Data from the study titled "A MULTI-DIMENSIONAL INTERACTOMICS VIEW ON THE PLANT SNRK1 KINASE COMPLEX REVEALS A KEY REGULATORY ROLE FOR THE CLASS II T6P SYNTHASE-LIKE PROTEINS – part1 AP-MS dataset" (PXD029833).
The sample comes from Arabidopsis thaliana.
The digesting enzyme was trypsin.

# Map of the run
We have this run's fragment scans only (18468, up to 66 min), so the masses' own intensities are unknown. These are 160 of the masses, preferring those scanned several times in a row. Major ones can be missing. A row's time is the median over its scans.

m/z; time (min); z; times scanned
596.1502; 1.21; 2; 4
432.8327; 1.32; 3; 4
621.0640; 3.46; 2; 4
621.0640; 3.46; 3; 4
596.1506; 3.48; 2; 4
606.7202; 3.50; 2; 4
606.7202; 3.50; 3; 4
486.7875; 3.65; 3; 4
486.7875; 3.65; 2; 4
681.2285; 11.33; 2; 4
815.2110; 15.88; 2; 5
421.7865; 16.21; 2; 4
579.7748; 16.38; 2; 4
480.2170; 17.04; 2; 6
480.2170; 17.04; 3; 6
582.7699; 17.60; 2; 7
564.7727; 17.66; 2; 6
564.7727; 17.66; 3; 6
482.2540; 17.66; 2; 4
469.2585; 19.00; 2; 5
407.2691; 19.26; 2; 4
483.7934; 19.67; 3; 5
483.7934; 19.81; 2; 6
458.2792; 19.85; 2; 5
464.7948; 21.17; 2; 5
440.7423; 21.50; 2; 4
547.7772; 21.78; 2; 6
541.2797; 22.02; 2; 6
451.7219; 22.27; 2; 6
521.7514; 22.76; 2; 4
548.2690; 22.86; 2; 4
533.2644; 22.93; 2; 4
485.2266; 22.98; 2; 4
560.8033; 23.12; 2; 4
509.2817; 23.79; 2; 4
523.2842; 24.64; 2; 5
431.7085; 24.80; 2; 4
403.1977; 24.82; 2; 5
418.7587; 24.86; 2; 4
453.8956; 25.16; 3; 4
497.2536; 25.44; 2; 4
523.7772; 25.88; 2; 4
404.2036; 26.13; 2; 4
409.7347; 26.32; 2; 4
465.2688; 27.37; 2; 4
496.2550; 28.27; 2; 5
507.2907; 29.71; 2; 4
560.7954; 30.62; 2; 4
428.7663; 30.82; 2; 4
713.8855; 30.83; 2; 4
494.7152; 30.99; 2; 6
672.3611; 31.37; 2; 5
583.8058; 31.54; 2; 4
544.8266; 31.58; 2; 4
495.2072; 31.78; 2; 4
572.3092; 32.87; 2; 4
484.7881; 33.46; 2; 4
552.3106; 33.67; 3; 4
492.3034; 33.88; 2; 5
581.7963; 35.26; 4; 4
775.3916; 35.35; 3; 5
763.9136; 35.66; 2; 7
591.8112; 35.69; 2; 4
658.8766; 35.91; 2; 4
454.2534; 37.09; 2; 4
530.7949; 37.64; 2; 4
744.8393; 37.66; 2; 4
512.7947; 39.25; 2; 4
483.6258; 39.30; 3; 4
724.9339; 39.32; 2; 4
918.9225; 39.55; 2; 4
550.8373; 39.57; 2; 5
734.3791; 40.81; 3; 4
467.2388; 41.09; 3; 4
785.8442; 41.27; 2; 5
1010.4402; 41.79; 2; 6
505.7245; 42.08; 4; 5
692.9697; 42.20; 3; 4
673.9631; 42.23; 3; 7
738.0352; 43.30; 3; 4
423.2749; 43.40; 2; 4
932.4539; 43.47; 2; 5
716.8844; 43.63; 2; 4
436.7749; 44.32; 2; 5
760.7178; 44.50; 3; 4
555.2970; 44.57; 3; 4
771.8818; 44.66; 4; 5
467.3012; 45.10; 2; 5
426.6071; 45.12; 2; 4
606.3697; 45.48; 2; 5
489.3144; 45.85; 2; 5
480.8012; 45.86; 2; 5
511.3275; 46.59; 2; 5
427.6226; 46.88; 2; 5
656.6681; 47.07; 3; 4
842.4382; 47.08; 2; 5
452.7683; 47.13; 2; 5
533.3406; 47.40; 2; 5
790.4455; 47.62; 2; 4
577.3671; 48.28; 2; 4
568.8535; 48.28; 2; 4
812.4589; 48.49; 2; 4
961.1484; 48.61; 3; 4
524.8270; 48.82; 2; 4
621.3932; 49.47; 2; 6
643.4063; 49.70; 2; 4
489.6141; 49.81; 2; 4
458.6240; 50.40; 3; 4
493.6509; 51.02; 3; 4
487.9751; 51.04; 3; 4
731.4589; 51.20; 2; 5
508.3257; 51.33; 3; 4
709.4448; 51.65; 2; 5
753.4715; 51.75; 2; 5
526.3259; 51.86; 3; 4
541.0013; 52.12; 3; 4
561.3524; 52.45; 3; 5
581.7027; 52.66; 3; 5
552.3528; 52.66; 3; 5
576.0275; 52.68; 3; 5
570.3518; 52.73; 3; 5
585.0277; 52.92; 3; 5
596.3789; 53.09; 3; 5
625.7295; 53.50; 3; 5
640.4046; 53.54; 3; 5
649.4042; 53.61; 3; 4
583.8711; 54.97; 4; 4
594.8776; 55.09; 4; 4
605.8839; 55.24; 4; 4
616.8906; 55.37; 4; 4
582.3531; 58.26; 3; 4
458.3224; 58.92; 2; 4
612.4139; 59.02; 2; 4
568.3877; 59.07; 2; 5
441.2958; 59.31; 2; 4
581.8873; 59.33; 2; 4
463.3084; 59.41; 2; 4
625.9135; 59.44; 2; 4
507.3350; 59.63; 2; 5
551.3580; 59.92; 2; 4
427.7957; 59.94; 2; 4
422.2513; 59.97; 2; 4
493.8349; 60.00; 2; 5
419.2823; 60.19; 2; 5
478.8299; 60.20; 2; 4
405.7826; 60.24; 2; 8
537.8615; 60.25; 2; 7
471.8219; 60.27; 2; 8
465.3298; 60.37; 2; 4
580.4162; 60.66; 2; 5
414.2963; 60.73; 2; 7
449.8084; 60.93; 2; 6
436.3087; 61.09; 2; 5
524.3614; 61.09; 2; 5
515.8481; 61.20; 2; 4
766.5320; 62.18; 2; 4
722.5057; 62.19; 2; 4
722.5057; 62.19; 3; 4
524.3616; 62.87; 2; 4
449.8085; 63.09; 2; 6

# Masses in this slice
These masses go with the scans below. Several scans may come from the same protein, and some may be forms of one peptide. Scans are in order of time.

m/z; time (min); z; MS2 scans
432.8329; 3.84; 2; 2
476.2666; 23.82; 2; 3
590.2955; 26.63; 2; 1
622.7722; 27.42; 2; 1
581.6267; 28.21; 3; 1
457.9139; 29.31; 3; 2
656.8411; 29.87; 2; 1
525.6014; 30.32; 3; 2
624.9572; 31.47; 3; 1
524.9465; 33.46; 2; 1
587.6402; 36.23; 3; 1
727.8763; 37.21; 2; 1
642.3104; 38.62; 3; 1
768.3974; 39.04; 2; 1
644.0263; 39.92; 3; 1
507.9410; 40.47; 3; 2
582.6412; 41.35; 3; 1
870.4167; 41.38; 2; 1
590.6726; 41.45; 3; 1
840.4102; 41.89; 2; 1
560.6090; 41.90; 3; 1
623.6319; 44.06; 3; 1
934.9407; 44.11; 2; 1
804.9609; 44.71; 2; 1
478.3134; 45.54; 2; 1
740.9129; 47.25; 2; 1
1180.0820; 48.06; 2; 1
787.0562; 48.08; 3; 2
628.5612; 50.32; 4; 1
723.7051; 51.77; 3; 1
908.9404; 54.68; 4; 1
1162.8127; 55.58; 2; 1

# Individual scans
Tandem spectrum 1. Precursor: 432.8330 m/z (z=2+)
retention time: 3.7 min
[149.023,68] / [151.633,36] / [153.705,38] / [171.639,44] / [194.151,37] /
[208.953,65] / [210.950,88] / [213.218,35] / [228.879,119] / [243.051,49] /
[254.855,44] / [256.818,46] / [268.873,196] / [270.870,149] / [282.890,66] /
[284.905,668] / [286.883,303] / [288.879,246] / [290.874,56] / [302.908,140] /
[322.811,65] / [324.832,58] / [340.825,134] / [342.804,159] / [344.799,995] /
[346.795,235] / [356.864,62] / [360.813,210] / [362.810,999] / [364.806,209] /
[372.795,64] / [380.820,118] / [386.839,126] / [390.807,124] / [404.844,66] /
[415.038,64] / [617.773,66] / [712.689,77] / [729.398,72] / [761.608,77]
What each peak is: none
Rank 1: unknown

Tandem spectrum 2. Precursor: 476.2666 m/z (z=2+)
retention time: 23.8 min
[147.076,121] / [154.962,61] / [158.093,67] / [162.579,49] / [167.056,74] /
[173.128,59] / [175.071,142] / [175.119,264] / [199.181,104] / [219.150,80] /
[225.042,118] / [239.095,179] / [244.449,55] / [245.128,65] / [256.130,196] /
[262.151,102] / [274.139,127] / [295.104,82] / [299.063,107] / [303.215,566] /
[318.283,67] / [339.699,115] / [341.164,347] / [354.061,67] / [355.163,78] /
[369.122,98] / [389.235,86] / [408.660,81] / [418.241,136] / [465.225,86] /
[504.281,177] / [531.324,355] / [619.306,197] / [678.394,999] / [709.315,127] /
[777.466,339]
What each peak is:
175.119  y1
303.215  y2
418.241  y3
531.324  y4
678.394  y5
339.699  y5²⁺
777.466  y6
389.235  y6²⁺
175.071  b2
274.139  b3
158.093  y1-NH3
256.130  b3-H2O
147.076  a2
504.281  FLDK internal
Rank 1: SSVFLDKR
Posterior probability: 99%
Not ruled out: nothing close
Protein: hypothetical protein (AT9943_LOCUS5020, A0A7G2E4G7)

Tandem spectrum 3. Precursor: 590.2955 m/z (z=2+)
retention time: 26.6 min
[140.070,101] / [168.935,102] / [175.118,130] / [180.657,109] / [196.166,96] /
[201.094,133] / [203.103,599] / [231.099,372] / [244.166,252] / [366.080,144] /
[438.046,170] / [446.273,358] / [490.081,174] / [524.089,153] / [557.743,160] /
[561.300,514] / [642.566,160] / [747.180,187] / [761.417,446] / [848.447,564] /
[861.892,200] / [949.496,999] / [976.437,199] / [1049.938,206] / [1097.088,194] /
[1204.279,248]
What each peak is:
175.118  y1
446.273  y4
561.300  y5
761.417  y7
848.447  y8
949.496  y9
231.099  b2
203.103  a2
Rank 1: TETSSIDASIR
Posterior probability: 99%
Not ruled out: nothing close
Protein: Protein Brevis radix-like 4 (BRXL4, Q8GZ92)

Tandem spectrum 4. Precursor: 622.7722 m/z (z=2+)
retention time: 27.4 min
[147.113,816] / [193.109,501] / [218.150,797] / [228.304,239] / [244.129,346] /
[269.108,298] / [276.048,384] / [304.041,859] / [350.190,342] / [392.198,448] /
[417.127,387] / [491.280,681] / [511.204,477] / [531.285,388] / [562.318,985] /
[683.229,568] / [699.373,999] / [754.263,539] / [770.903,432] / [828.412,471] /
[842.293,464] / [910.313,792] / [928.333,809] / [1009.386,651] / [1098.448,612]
What each peak is:
147.113  y1
218.150  y2
491.280  y5
562.318  y6
699.373  y7
350.190  y7²⁺
828.412  y8
304.041  b2
417.127  b3
683.229  b5
754.263  b6
928.333  b8
1098.448  b10
910.313  b8-H2O
1009.386  b9-H2O
276.048  a2
Rank 1: C[Pyro-carbamidomethyl]C[Carbamidomethyl]LEHASSVAK
Posterior probability: 90%
Not ruled out: nothing close
Protein: Chaperonin 60 subunit beta 3, chloroplastic (CPN60B3, C0Z361)

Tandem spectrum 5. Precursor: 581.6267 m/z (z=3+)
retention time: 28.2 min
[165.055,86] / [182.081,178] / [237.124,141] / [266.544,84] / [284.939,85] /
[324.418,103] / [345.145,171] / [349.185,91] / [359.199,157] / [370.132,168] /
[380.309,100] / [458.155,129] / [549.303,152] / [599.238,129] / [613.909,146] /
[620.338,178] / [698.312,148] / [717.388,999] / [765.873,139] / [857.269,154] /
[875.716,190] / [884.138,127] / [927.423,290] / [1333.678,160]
What each peak is:
349.185  y3
549.303  y5
620.338  y6
717.388  y7
359.199  y7²⁺
927.423  b9
Rank 1: SSVTTHDQAVPASLSSR
Posterior probability: 90%
Not ruled out: nothing close
Protein: Protein OXIDATIVE STRESS 3 LIKE 5 (O3L5, Q9SV19)

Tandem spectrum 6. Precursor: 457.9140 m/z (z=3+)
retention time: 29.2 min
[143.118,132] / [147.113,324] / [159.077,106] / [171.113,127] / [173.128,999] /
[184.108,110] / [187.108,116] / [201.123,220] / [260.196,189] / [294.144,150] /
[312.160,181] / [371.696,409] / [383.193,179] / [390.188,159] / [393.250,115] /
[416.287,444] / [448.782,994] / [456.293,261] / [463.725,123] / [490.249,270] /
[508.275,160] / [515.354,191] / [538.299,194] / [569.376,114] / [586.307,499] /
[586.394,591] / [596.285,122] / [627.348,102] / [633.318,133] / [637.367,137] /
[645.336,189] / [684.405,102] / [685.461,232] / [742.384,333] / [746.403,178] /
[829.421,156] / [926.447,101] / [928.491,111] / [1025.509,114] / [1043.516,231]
What each peak is:
147.113  y1
393.250  y3
508.275  y4
645.336  y5
742.384  y6
371.696  y6²⁺
829.421  y7
928.491  y8
1043.516  y9
586.307  y10²⁺
201.123  b2
490.249  b9²⁺
1025.509  y9-H2O
173.128  a2
187.108  VS internal
596.285  PHDFV internal
Rank 1: TVKDVSPHDFVK
Posterior probability: 99%
Not ruled out: nothing close
Protein: Small ribosomal subunit protein eS19z (RPS19A, Q9SGA6) (or a close relative)

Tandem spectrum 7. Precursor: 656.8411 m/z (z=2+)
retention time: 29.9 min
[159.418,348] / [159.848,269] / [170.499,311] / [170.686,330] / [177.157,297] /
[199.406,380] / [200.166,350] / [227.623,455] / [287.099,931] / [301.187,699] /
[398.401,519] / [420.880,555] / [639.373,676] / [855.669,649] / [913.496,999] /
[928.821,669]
What each peak is:
301.187  y3
913.496  y9
287.099  b3
Rank 1: GNDITPVVDTPGK
Posterior probability: 90%
Not ruled out: nothing close
Protein: polynucleotide adenylyltransferase (Q9FHZ9)

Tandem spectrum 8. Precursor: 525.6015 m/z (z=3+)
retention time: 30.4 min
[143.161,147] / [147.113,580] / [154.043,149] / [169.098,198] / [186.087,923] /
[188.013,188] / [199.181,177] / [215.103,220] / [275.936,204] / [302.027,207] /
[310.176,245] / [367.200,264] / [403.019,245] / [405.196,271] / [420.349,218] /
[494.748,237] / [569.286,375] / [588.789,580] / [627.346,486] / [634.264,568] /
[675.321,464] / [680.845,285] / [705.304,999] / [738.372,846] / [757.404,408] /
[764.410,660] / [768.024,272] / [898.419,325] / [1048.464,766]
What each peak is:
147.113  y1
405.196  y3
634.264  y5
705.304  y6
1048.464  y9
588.789  y10²⁺
680.845  y12²⁺
738.372  y13²⁺
215.103  b2
757.404  b7
186.087  AN internal
Rank 1: VDAIKETLANDEEK
Posterior probability: 99%
Not ruled out: nothing close
Protein: Chaperonin 60 subunit beta 3, chloroplastic (CPN60B3, C0Z361)

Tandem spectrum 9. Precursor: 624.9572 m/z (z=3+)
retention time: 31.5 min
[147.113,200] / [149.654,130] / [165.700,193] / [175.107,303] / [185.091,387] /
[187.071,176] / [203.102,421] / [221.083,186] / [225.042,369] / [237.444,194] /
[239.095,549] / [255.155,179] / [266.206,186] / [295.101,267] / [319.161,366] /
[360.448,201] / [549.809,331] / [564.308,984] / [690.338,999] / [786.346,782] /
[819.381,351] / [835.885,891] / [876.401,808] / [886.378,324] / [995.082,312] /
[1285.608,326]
What each peak is:
147.113  y1
319.161  y3
690.338  y7
819.381  y8
876.401  y9
786.346  y15²⁺
835.885  y16²⁺
203.102  b2
185.091  b2-H2O
175.107  a2
187.071  GE internal
Rank 1: TTVGPHC[Carbamidomethyl]MLGEGSQVGDK
Posterior probability: 90%
Not ruled out: nothing close
Protein: Translation initiation factor eIF2B subunit gamma (At5g19485, Q1G3F7)

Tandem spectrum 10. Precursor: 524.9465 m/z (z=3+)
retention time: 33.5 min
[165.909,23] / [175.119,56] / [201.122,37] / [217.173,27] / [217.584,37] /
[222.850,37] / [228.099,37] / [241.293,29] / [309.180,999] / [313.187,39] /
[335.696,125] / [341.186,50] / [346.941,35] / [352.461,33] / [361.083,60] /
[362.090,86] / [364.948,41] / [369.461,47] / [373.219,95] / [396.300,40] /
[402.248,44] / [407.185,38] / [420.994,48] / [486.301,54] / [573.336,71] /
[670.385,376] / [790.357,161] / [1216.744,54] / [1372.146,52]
What each peak is:
175.119  y1
373.219  y3
486.301  y4
573.336  y5
670.385  y6
335.696  y6²⁺
790.357  b8
Rank 1: KAEASSSEIPSIPTR
Posterior probability: 90%
Not ruled out: nothing close
Protein: Protein HEAT STRESS TOLERANT DWD 1 (HTD1, Q9ZUN8)

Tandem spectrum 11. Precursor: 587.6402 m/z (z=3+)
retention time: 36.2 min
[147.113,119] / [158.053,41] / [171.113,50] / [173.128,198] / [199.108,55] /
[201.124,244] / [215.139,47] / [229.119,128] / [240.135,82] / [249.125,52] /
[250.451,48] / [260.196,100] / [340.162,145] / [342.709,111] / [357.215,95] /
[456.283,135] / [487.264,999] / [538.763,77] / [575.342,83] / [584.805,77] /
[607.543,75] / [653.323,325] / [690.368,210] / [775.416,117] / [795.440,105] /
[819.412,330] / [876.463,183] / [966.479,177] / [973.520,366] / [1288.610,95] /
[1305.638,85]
What each peak is:
147.113  y1
260.196  y2
575.342  y5
690.368  y6
819.412  y7
966.479  y8
1305.638  y12
653.323  y12²⁺
229.119  b2
357.215  b3
456.283  b4
795.440  b8
538.763  y9-H2O²⁺
1288.610  y12-NH3
201.124  a2
340.162  PGGQ internal
Rank 1: VEKVPGGQFEDSEVLK
Posterior probability: 99%
Not ruled out: nothing close
Protein: T-complex protein 1 subunit gamma (CCT3, Q84WV1)

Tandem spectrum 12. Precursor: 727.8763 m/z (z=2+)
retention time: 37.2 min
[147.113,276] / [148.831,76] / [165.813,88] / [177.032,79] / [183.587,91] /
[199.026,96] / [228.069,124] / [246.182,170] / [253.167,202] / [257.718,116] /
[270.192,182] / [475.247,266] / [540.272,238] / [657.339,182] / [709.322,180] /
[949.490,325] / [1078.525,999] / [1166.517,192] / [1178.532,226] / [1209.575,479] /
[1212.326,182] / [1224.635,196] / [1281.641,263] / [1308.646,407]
What each peak is:
147.113  y1
246.182  y2
270.192  b2
949.490  b8
475.247  b8²⁺
1078.525  b9
1209.575  b10
1308.646  b11
253.167  b2-NH3
Rank 1: LRPANYYAEMVK
Posterior probability: 85%
Not ruled out: nothing close
Protein: Probable rRNA-processing protein EBP2 homolog (EBP2, Q9LUJ5)

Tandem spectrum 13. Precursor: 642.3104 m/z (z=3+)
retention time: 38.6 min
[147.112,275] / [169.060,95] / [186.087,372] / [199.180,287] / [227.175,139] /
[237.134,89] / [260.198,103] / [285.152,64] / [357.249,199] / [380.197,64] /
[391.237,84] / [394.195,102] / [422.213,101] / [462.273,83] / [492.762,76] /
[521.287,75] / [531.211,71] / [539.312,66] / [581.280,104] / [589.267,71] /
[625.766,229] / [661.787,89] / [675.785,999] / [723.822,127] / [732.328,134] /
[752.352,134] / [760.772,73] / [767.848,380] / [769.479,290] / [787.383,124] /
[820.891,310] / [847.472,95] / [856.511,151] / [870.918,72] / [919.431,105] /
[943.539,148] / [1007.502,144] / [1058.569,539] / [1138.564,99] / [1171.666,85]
What each peak is:
147.112  y1
260.198  y2
391.237  y3
462.273  y4
847.472  y8
1007.502  y9
752.352  y13²⁺
820.891  y14²⁺
186.087  b2
285.152  b3
422.213  b4
521.287  b5
787.383  b7
394.195  b7²⁺
675.785  b12²⁺
732.328  b13²⁺
767.848  b14²⁺
169.060  b2-NH3
531.211  b9-NH3²⁺
723.822  b13-NH3²⁺
237.134  VH internal
Rank 1: GQVHVEHMC[Carbamidomethyl]SNALAMIK
Posterior probability: 99%
Not ruled out: nothing close
Protein: Pectinesterase 2 (PME2, Q42534)

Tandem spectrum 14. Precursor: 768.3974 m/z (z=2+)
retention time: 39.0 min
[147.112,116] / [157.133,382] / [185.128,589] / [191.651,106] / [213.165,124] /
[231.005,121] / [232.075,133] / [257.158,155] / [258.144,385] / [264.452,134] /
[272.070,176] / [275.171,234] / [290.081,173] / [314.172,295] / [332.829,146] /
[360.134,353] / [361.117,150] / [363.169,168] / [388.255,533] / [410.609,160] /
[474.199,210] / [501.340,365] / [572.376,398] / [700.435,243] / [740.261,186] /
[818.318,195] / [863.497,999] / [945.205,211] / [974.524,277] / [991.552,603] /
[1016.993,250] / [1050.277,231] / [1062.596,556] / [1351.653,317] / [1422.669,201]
What each peak is:
147.112  y1
275.171  y2
388.255  y3
501.340  y4
572.376  y5
700.435  y6
863.497  y7
991.552  y8
1062.596  y9
1351.653  y11
185.128  b2
314.172  b3
474.199  b4
257.158  y2-H2O
258.144  y2-NH3
974.524  y8-NH3
157.133  a2
232.075  C[Carbamidomethyl]A internal
272.070  EC[Carbamidomethyl]-H2O internal
290.081  EC[Carbamidomethyl] internal
360.134  C[Carbamidomethyl]AQ internal
361.117  AEC[Carbamidomethyl] internal
Rank 1: LAEC[Carbamidomethyl]AQYQALLQK
Posterior probability: 99%
Not ruled out: nothing close
Protein: GRF1-interacting factor 3 (GIF3, Q93VH6) (or a close relative)

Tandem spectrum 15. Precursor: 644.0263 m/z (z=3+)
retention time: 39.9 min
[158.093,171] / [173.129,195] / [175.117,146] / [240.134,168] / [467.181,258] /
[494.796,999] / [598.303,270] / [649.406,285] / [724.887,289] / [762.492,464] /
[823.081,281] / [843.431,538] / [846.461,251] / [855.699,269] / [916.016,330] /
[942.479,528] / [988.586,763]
What each peak is:
649.406  y6
762.492  y7
988.586  y9
494.796  y9²⁺
916.016  y18²⁺
843.431  b9
942.479  b10
240.134  b3-H2O
Rank 1: VSAAGVKDDVPEIAFVGKK
Posterior probability: 90%
Not ruled out: nothing close
Protein: Eukaryotic translation initiation factor 5B (AT9943_LOCUS5686, A0A7G2E3E1)

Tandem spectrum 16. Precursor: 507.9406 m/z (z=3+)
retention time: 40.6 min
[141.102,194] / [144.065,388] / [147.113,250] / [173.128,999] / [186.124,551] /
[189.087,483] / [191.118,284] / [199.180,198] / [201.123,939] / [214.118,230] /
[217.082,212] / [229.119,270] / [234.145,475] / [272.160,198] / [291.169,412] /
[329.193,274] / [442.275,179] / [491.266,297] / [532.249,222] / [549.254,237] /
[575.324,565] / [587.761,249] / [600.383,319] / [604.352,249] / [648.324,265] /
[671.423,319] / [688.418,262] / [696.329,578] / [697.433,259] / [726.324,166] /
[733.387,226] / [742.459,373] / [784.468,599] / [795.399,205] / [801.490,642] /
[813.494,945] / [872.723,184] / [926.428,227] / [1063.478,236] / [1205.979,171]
What each peak is: none
Rank 1: unknown

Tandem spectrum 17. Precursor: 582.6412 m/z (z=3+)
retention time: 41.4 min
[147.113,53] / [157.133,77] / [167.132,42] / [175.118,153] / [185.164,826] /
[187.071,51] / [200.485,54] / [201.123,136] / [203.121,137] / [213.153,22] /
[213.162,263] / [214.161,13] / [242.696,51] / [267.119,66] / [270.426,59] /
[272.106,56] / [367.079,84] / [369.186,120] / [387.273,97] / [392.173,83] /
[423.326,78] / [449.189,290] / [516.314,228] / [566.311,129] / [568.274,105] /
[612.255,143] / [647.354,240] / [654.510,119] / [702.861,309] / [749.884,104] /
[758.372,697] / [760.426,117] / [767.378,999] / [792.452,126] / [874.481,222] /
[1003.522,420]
What each peak is:
175.118  y1
387.273  y3
516.314  y4
647.354  y5
760.426  y6
874.481  y7
1003.522  y8
566.311  y9²⁺
702.861  y12²⁺
767.378  y13²⁺
213.162  b2
758.372  y13-H2O²⁺
185.164  a2
187.071  GE internal
Rank 1: LVESGEKENLMELVR
Posterior probability: 99%
Not ruled out: nothing close
Protein: Transcription and mRNA export factor ENY2 (ENY2, Q6NQ54)

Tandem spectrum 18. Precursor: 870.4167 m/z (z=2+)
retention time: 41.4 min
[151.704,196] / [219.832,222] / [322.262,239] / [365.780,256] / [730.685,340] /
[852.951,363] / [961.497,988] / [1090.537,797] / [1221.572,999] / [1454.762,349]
What each peak is:
961.497  y9
1090.537  y10
1221.572  y11
Rank 1: SFGNLMEASNTNDLVK
Posterior probability: 60%
Not ruled out: nothing close
Protein: Protein OXIDATIVE STRESS 3 LIKE 5 (O3L5, Q9SV19), if the peptide is right

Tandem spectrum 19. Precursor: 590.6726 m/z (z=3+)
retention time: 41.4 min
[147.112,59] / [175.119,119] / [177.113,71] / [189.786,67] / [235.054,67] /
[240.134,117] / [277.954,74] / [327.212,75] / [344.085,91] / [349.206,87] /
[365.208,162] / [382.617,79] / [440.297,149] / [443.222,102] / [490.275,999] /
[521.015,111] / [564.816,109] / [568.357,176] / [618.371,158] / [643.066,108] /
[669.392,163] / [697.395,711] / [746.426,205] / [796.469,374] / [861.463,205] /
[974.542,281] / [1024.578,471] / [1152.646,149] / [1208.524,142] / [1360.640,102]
What each peak is:
175.119  y1
490.275  y4
618.371  y5
746.426  y6
861.463  y7
974.542  y8
327.212  b3
440.297  b4
568.357  b5
697.395  b6
349.206  b6²⁺
796.469  b7
1024.578  b9
1152.646  b10
365.208  y6-NH3²⁺
Rank 1: RAVLQEVLDQKPAFR
Posterior probability: 99%
Not ruled out: nothing close
Protein: Translation initiation factor eIF2B subunit gamma (At5g19485, Q1G3F7)

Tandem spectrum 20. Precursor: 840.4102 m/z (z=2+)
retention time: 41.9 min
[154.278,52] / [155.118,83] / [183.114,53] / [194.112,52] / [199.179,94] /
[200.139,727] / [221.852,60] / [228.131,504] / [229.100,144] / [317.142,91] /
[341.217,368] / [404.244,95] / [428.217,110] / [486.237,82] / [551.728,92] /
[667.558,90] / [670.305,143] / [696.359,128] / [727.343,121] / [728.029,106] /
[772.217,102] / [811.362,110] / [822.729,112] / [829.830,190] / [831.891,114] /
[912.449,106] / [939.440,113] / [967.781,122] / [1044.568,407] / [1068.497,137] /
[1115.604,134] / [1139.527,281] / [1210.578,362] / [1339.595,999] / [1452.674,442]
What each peak is:
404.244  y3
696.359  y5
939.440  y7
1068.497  y8
1139.527  y9
1210.578  y10
1339.595  y11
670.305  y11²⁺
1452.674  y12
228.131  b2
341.217  b3
200.139  a2
831.891  p-NH3²⁺
Rank 1: NLIEAAEQDYEKEK
Posterior probability: 99%
Not ruled out: nothing close
Protein: Chaperonin 60 subunit beta 3, chloroplastic (CPN60B3, C0Z361)

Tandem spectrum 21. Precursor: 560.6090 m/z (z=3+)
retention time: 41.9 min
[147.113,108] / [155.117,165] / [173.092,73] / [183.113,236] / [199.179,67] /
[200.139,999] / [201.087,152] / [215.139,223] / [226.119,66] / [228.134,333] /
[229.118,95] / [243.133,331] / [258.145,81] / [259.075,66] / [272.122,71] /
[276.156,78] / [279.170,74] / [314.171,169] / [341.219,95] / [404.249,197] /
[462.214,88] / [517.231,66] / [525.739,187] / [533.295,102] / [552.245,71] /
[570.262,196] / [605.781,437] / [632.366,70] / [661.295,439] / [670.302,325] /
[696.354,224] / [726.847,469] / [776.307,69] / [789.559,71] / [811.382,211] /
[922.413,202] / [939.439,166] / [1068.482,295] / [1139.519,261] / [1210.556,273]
Same neutral mass as scan 20, in a different charge state and at about the same time. Shared peaks include scan 20's b3, y3, y5, y7, y8, y9, y10 and y11²⁺.
What each peak is:
147.113  y1
276.156  y2
404.249  y3
533.295  y4
696.354  y5
811.382  y6
939.439  y7
1068.482  y8
1139.519  y9
570.262  y9²⁺
1210.556  y10
605.781  y10²⁺
670.302  y11²⁺
726.847  y12²⁺
228.134  b2
341.219  b3
258.145  y2-H2O
922.413  y7-NH3
525.739  y8-H2O²⁺
661.295  y11-H2O²⁺
200.139  a2
173.092  EA-CO internal
201.087  EA internal
215.139  IE-CO internal
243.133  IE internal
272.122  EAA internal
314.171  IEA internal
Rank 1: NLIEAAEQDYEKEK
Posterior probability: 99%
Not ruled out: nothing close
Protein: Chaperonin 60 subunit beta 3, chloroplastic (CPN60B3, C0Z361)

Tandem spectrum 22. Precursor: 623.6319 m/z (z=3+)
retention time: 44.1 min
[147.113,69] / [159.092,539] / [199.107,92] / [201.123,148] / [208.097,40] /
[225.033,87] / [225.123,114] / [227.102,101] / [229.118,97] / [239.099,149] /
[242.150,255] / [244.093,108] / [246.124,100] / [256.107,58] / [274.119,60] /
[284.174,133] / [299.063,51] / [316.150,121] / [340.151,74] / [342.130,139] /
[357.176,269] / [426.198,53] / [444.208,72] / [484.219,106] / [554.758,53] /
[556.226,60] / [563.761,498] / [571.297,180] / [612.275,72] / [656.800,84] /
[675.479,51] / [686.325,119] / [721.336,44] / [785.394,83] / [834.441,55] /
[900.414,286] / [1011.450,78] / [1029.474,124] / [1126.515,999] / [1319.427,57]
What each peak is:
147.113  y1
284.174  y2
571.297  y4
686.325  y5
785.394  y6
900.414  y7
1126.515  y9
563.761  y9²⁺
656.800  y10²⁺
242.150  b2
357.176  b3
1011.450  y8-H2O
554.758  y9-H2O²⁺
225.123  b2-NH3
340.151  b3-NH3
199.107  PE-CO internal
201.123  IS internal
227.102  PE internal
229.118  DI internal
244.093  QD internal
246.124  SW-CO internal
256.107  SW-H2O internal
274.119  SW internal
316.150  DIS internal
342.130  PED internal
444.208  QDIS internal
556.226  PEDVD internal
159.092  imm W
Rank 1: LQDISWPEDVDWTHK
Posterior probability: 98%
Not ruled out: nothing close
Protein: Probable rRNA-processing protein EBP2 homolog (EBP2, Q9LUJ5)

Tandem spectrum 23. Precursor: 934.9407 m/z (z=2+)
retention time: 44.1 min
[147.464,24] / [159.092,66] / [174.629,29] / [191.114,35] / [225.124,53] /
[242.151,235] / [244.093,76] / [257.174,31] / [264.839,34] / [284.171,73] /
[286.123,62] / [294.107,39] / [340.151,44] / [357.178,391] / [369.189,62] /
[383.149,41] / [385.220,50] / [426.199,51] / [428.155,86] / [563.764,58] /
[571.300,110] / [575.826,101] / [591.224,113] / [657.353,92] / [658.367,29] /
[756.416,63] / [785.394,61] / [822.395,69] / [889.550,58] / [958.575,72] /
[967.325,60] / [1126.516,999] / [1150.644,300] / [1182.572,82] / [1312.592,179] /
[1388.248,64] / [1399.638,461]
The same neutral mass as scan 22, in a different charge state and at about the same time. Recurring here: scan 22's b2, b3, y2, y4, y6, y9 and y9²⁺.
What each peak is:
284.171  y2
385.220  y3
571.300  y4
785.394  y6
1126.516  y9
563.764  y9²⁺
1312.592  y10
1399.638  y11
242.151  b2
357.178  b3
225.124  b2-NH3
340.151  b3-NH3
244.093  QD internal
159.092  imm W
Rank 1: LQDISWPEDVDWTHK
Posterior probability: 99%
Not ruled out: nothing close
Protein: Probable rRNA-processing protein EBP2 homolog (EBP2, Q9LUJ5)

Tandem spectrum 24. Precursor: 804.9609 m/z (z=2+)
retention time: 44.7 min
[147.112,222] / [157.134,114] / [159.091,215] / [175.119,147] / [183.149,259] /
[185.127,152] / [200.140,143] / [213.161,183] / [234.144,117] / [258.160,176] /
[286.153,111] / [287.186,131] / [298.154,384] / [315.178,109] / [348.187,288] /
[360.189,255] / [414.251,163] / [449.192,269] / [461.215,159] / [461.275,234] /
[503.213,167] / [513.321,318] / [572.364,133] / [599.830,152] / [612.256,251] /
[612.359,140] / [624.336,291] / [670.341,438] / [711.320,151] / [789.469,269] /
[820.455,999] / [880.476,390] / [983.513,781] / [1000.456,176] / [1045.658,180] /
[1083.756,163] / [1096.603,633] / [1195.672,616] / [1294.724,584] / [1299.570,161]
What each peak is:
147.112  y1
234.144  y2
348.187  y3
461.275  y4
624.336  y5
820.455  y7
983.513  y8
1096.603  y9
1195.672  y10
1294.724  y11
315.178  b2
414.251  b3
513.321  b4
789.469  b6
298.154  b2-NH3
287.186  a2
213.161  VI internal
258.160  WV-CO internal
286.153  WV internal
360.189  YPV internal
159.091  imm W
Rank 1: KWVVIYPVYINSK
Posterior probability: 99%
Not ruled out: nothing close
Protein: Signal recognition particle 19 kDa protein (SRP19, Q943Z6)

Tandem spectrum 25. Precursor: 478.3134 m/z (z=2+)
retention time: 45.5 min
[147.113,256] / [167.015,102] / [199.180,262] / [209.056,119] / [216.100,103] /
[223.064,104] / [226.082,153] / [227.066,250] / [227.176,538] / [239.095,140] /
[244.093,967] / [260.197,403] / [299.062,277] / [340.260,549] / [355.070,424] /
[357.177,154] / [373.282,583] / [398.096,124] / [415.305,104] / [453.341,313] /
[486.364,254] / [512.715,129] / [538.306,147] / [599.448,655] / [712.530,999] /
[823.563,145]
What each peak is:
147.113  y1
260.197  y2
373.282  y3
486.364  y4
599.448  y5
712.530  y6
244.093  b2
357.177  b3
823.563  y7-NH3
226.082  b2-H2O
227.066  b2-NH3
216.100  a2
199.180  LL-CO internal
227.176  LL internal
340.260  LLI internal
453.341  LLIL internal
Rank 1: DQLLILLK
Posterior probability: 99%
Not ruled out: nothing close
Protein: UBP1-associated protein 2B (UBA2B, O80678)

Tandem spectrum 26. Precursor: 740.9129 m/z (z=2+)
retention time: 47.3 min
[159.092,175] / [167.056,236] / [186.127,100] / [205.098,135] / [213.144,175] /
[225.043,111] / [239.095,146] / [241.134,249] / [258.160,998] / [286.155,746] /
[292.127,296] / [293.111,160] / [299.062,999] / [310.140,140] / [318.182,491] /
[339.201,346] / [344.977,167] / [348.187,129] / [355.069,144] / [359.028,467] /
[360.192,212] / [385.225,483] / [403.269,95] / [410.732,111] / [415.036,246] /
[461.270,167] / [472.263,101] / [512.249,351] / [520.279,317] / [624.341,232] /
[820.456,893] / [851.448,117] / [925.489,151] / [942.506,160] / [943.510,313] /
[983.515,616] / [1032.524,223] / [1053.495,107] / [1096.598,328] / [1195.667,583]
Compared with scan 24, this peptide measures about 128.10 Da lighter. The peaks in common include scan 24's y3, y4, y5, y7, y8, y9 and y10. Shifted by that mass: scan 24's b3 to 286.155 (b2 here), b4 to 385.225 (b3 here).
What each peak is:
348.187  y3
461.270  y4
624.341  y5
820.456  y7
410.732  y7²⁺
983.515  y8
1096.598  y9
1195.667  y10
286.155  b2
385.225  b3
258.160  a2
360.192  YPV internal
159.092  imm W
Rank 1: WVVIYPVYINSK
Posterior probability: 99%
Not ruled out: nothing close
Protein: Signal recognition particle 19 kDa protein (SRP19, Q943Z6)

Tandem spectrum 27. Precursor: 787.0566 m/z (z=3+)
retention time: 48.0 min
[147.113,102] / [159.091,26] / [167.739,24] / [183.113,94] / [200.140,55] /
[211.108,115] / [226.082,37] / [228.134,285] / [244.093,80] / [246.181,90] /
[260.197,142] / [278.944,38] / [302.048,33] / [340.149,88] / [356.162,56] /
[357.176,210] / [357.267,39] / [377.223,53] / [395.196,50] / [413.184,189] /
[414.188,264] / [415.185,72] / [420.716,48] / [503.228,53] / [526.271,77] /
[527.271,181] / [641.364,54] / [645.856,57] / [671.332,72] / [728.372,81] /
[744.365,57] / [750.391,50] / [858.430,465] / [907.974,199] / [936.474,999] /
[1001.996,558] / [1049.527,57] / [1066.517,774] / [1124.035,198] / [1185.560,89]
What each peak is:
147.113  y1
246.181  y2
377.223  y3
1185.560  y10
671.332  y11²⁺
858.430  y14²⁺
907.974  y15²⁺
936.474  y16²⁺
1001.996  y17²⁺
1066.517  y18²⁺
228.134  b2
357.176  b3
211.108  b2-NH3
340.149  b3-NH3
200.140  a2
226.082  NE-H2O internal
244.093  NE internal
Rank 1: LNEMGVNFLRPANYYAEMVK
Posterior probability: 99%
Not ruled out: nothing close
Protein: Probable rRNA-processing protein EBP2 homolog (EBP2, Q9LUJ5)

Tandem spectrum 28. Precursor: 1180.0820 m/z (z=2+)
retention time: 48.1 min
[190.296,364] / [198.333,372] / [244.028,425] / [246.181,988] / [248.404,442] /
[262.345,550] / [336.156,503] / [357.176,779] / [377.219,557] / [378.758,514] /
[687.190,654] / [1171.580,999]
Same neutral mass as scan 27, in a different charge state and at about the same time. Shared peaks include that scan's b3, y2 and y3.
What each peak is:
246.181  y2
377.219  y3
357.176  b3
1171.580  p-NH3²⁺
Rank 1: LNEMGVNFLRPANYYAEMVK
Posterior probability: 60%
Not ruled out: nothing close
Protein: Probable rRNA-processing protein EBP2 homolog (EBP2, Q9LUJ5), if the peptide is right

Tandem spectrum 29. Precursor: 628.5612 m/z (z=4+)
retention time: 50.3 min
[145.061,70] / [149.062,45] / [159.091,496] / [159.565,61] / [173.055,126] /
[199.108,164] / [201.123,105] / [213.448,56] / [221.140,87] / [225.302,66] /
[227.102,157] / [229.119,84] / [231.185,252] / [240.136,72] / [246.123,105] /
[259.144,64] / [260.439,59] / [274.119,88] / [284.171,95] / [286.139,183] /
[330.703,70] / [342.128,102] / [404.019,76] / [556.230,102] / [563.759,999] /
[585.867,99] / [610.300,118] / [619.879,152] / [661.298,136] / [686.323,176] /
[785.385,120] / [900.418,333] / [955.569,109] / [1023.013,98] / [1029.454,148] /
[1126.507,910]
What each peak is:
284.171  y2
686.323  y5
785.385  y6
900.418  y7
1029.454  y8
1126.507  y9
563.759  y9²⁺
173.055  b2
286.139  b3
145.061  a2
199.108  PE-CO internal
201.123  IS internal
227.102  PE internal
229.119  LD internal
246.123  SW-CO internal
274.119  SW internal
342.128  PED internal
159.091  imm W
Rank 1: DGLLDKLQDISWPEDVDWTHK as its M+1 isotope
Posterior probability: 90%
Not ruled out: nothing close
Protein: Probable rRNA-processing protein EBP2 homolog (EBP2, Q9LUJ5)

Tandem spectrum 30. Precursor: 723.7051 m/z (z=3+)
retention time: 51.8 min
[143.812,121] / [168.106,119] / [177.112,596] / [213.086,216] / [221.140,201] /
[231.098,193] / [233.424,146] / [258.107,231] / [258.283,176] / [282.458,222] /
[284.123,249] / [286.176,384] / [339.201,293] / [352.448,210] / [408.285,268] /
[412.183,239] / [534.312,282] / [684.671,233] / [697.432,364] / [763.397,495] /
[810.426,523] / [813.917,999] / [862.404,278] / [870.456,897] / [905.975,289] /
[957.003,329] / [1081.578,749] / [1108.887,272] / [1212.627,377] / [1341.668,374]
What each peak is:
534.312  y4
810.426  y6
1081.578  y9
1212.627  y10
1341.668  y11
763.397  y13²⁺
813.917  y14²⁺
870.456  y15²⁺
905.975  y16²⁺
258.107  b3
412.183  b5-H2O
213.086  ET-H2O internal
231.098  ET internal
286.176  TAL internal
Rank 1: GAETALTALEMASLFEHHLK
Posterior probability: 99%
Not ruled out: nothing close
Protein: 6,7-dimethyl-8-ribityllumazine synthase, chloroplastic (At2g44050, O80575)

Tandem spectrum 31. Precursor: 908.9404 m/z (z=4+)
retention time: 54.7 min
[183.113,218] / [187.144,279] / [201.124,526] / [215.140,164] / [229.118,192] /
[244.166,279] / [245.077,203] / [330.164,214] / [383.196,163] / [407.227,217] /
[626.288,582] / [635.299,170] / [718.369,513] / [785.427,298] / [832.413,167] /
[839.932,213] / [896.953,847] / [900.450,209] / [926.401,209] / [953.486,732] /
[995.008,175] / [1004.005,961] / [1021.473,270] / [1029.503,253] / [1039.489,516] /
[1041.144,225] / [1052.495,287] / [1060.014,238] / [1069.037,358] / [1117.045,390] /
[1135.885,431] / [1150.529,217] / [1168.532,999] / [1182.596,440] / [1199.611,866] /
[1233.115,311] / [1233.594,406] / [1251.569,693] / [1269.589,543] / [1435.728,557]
What each peak is:
244.166  y2
407.227  y3
785.427  y6
900.450  y7
1029.503  y8
1199.611  y10
1435.728  y12
718.369  y12²⁺
896.953  y15²⁺
953.486  y16²⁺
1004.005  y17²⁺
1182.596  y20²⁺
1233.115  y21²⁺
229.118  b2
330.164  b3
926.401  b8
1039.489  b9
1168.532  b10
1269.589  b11
635.299  b11²⁺
995.008  y17-H2O²⁺
1060.014  y18-NH3²⁺
1117.045  y19-H2O²⁺
383.196  b4-H2O
1021.473  b9-H2O
1150.529  b10-H2O
1251.569  b11-H2O
626.288  b11-H2O²⁺
201.124  a2
187.144  TI-CO internal
215.140  TI internal
245.077  DE internal
Rank 1: EVTALHDC[Carbamidomethyl]LETIDETLDELHVAVEDLHQYPK
Posterior probability: 99%
Not ruled out: nothing close
Protein: Pectinesterase 2 (PME2, Q42534)

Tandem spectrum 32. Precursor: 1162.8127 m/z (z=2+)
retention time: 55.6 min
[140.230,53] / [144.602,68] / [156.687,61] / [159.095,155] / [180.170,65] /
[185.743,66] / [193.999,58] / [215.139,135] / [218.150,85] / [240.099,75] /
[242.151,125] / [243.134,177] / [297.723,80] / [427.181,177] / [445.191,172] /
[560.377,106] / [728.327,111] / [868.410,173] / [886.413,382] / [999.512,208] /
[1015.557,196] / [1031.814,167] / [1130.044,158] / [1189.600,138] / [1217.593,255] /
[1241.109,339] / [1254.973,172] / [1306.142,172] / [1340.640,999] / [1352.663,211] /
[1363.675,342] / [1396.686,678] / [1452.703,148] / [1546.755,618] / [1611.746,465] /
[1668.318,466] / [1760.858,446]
What each peak is: none
Rank 1: not identified

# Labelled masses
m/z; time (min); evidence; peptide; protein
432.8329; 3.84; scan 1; unknown; -
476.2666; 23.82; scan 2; SSVFLDKR; hypothetical protein (A0A7G2E4G7)
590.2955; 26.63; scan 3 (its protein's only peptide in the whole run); TETSSIDASIR; BRXL4 (rests on one peptide)
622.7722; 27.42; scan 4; C[Pyro-carbamidomethyl]C[Carbamidomethyl]LEHASSVAK; CPN60B3
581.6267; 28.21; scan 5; SSVTTHDQAVPASLSSR; O3L5
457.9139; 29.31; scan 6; TVKDVSPHDFVK; RPS19A (or a close relative)
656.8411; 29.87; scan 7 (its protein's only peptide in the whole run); GNDITPVVDTPGK; polynucleotide adenylyltransferase (Q9FHZ9) (rests on one peptide)
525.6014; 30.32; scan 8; VDAIKETLANDEEK; CPN60B3
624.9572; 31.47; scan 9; TTVGPHC[Carbamidomethyl]MLGEGSQVGDK; Translation initiation factor eIF2B subunit gamma (Q1G3F7)
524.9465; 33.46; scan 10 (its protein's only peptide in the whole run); KAEASSSEIPSIPTR; HTD1 (rests on one peptide)
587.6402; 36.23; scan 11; VEKVPGGQFEDSEVLK; CCT3
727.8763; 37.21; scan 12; LRPANYYAEMVK; EBP2
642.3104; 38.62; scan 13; GQVHVEHMC[Carbamidomethyl]SNALAMIK; PME2
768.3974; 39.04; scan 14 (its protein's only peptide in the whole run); LAEC[Carbamidomethyl]AQYQALLQK; GIF3 (or a close relative) (rests on one peptide)
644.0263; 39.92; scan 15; VSAAGVKDDVPEIAFVGKK; Eukaryotic translation initiation factor 5B (A0A7G2E3E1)
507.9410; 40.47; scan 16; unknown; -
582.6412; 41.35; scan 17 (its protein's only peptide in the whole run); LVESGEKENLMELVR; ENY2 (rests on one peptide)
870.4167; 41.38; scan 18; SFGNLMEASNTNDLVK (uncertain); O3L5, if the peptide is right
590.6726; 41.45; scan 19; RAVLQEVLDQKPAFR; Translation initiation factor eIF2B subunit gamma (Q1G3F7)
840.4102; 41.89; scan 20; NLIEAAEQDYEKEK; CPN60B3
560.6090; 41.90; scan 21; NLIEAAEQDYEKEK; CPN60B3
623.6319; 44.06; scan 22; LQDISWPEDVDWTHK; EBP2
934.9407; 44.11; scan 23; LQDISWPEDVDWTHK; EBP2
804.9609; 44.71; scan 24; KWVVIYPVYINSK; SRP19
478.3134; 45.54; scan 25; DQLLILLK; UBA2B
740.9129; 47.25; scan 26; WVVIYPVYINSK; SRP19
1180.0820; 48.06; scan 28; LNEMGVNFLRPANYYAEMVK (uncertain); EBP2, if the peptide is right
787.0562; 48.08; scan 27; LNEMGVNFLRPANYYAEMVK; EBP2
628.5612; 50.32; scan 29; DGLLDKLQDISWPEDVDWTHK as its M+1 isotope; EBP2
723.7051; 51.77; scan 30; GAETALTALEMASLFEHHLK; At2g44050
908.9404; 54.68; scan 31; EVTALHDC[Carbamidomethyl]LETIDETLDELHVAVEDLHQYPK; PME2
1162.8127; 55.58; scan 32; unknown; -

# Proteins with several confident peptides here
- Scans 4, 8, 20 and 21: 3 peptides of Chaperonin 60 subunit beta 3, chloroplastic (CPN60B3, C0Z361). These scans cover residues 401-414, 476-489 and 555-565 of its 597 residues.
- Scans 9 and 19: 2 peptides of Translation initiation factor eIF2B subunit gamma (At5g19485, Q1G3F7). These scans cover residues 217-231 and 360-377 of its 456 residues.
- Scans 12, 22, 23, 27 and 29: 4 peptides of Probable rRNA-processing protein EBP2 homolog (EBP2, Q9LUJ5). These scans cover residues 54-74 and 112-131 of its 293 residues. Scan 28 may belong here too.
- Scans 13 and 31: 2 peptides of Pectinesterase 2 (PME2, Q42534). These scans cover residues 126-156 and 201-217 of its 587 residues.
- Scans 24 and 26: 2 peptides of Signal recognition particle 19 kDa protein (SRP19, Q943Z6). These scans cover residues 10-22 of its 145 residues.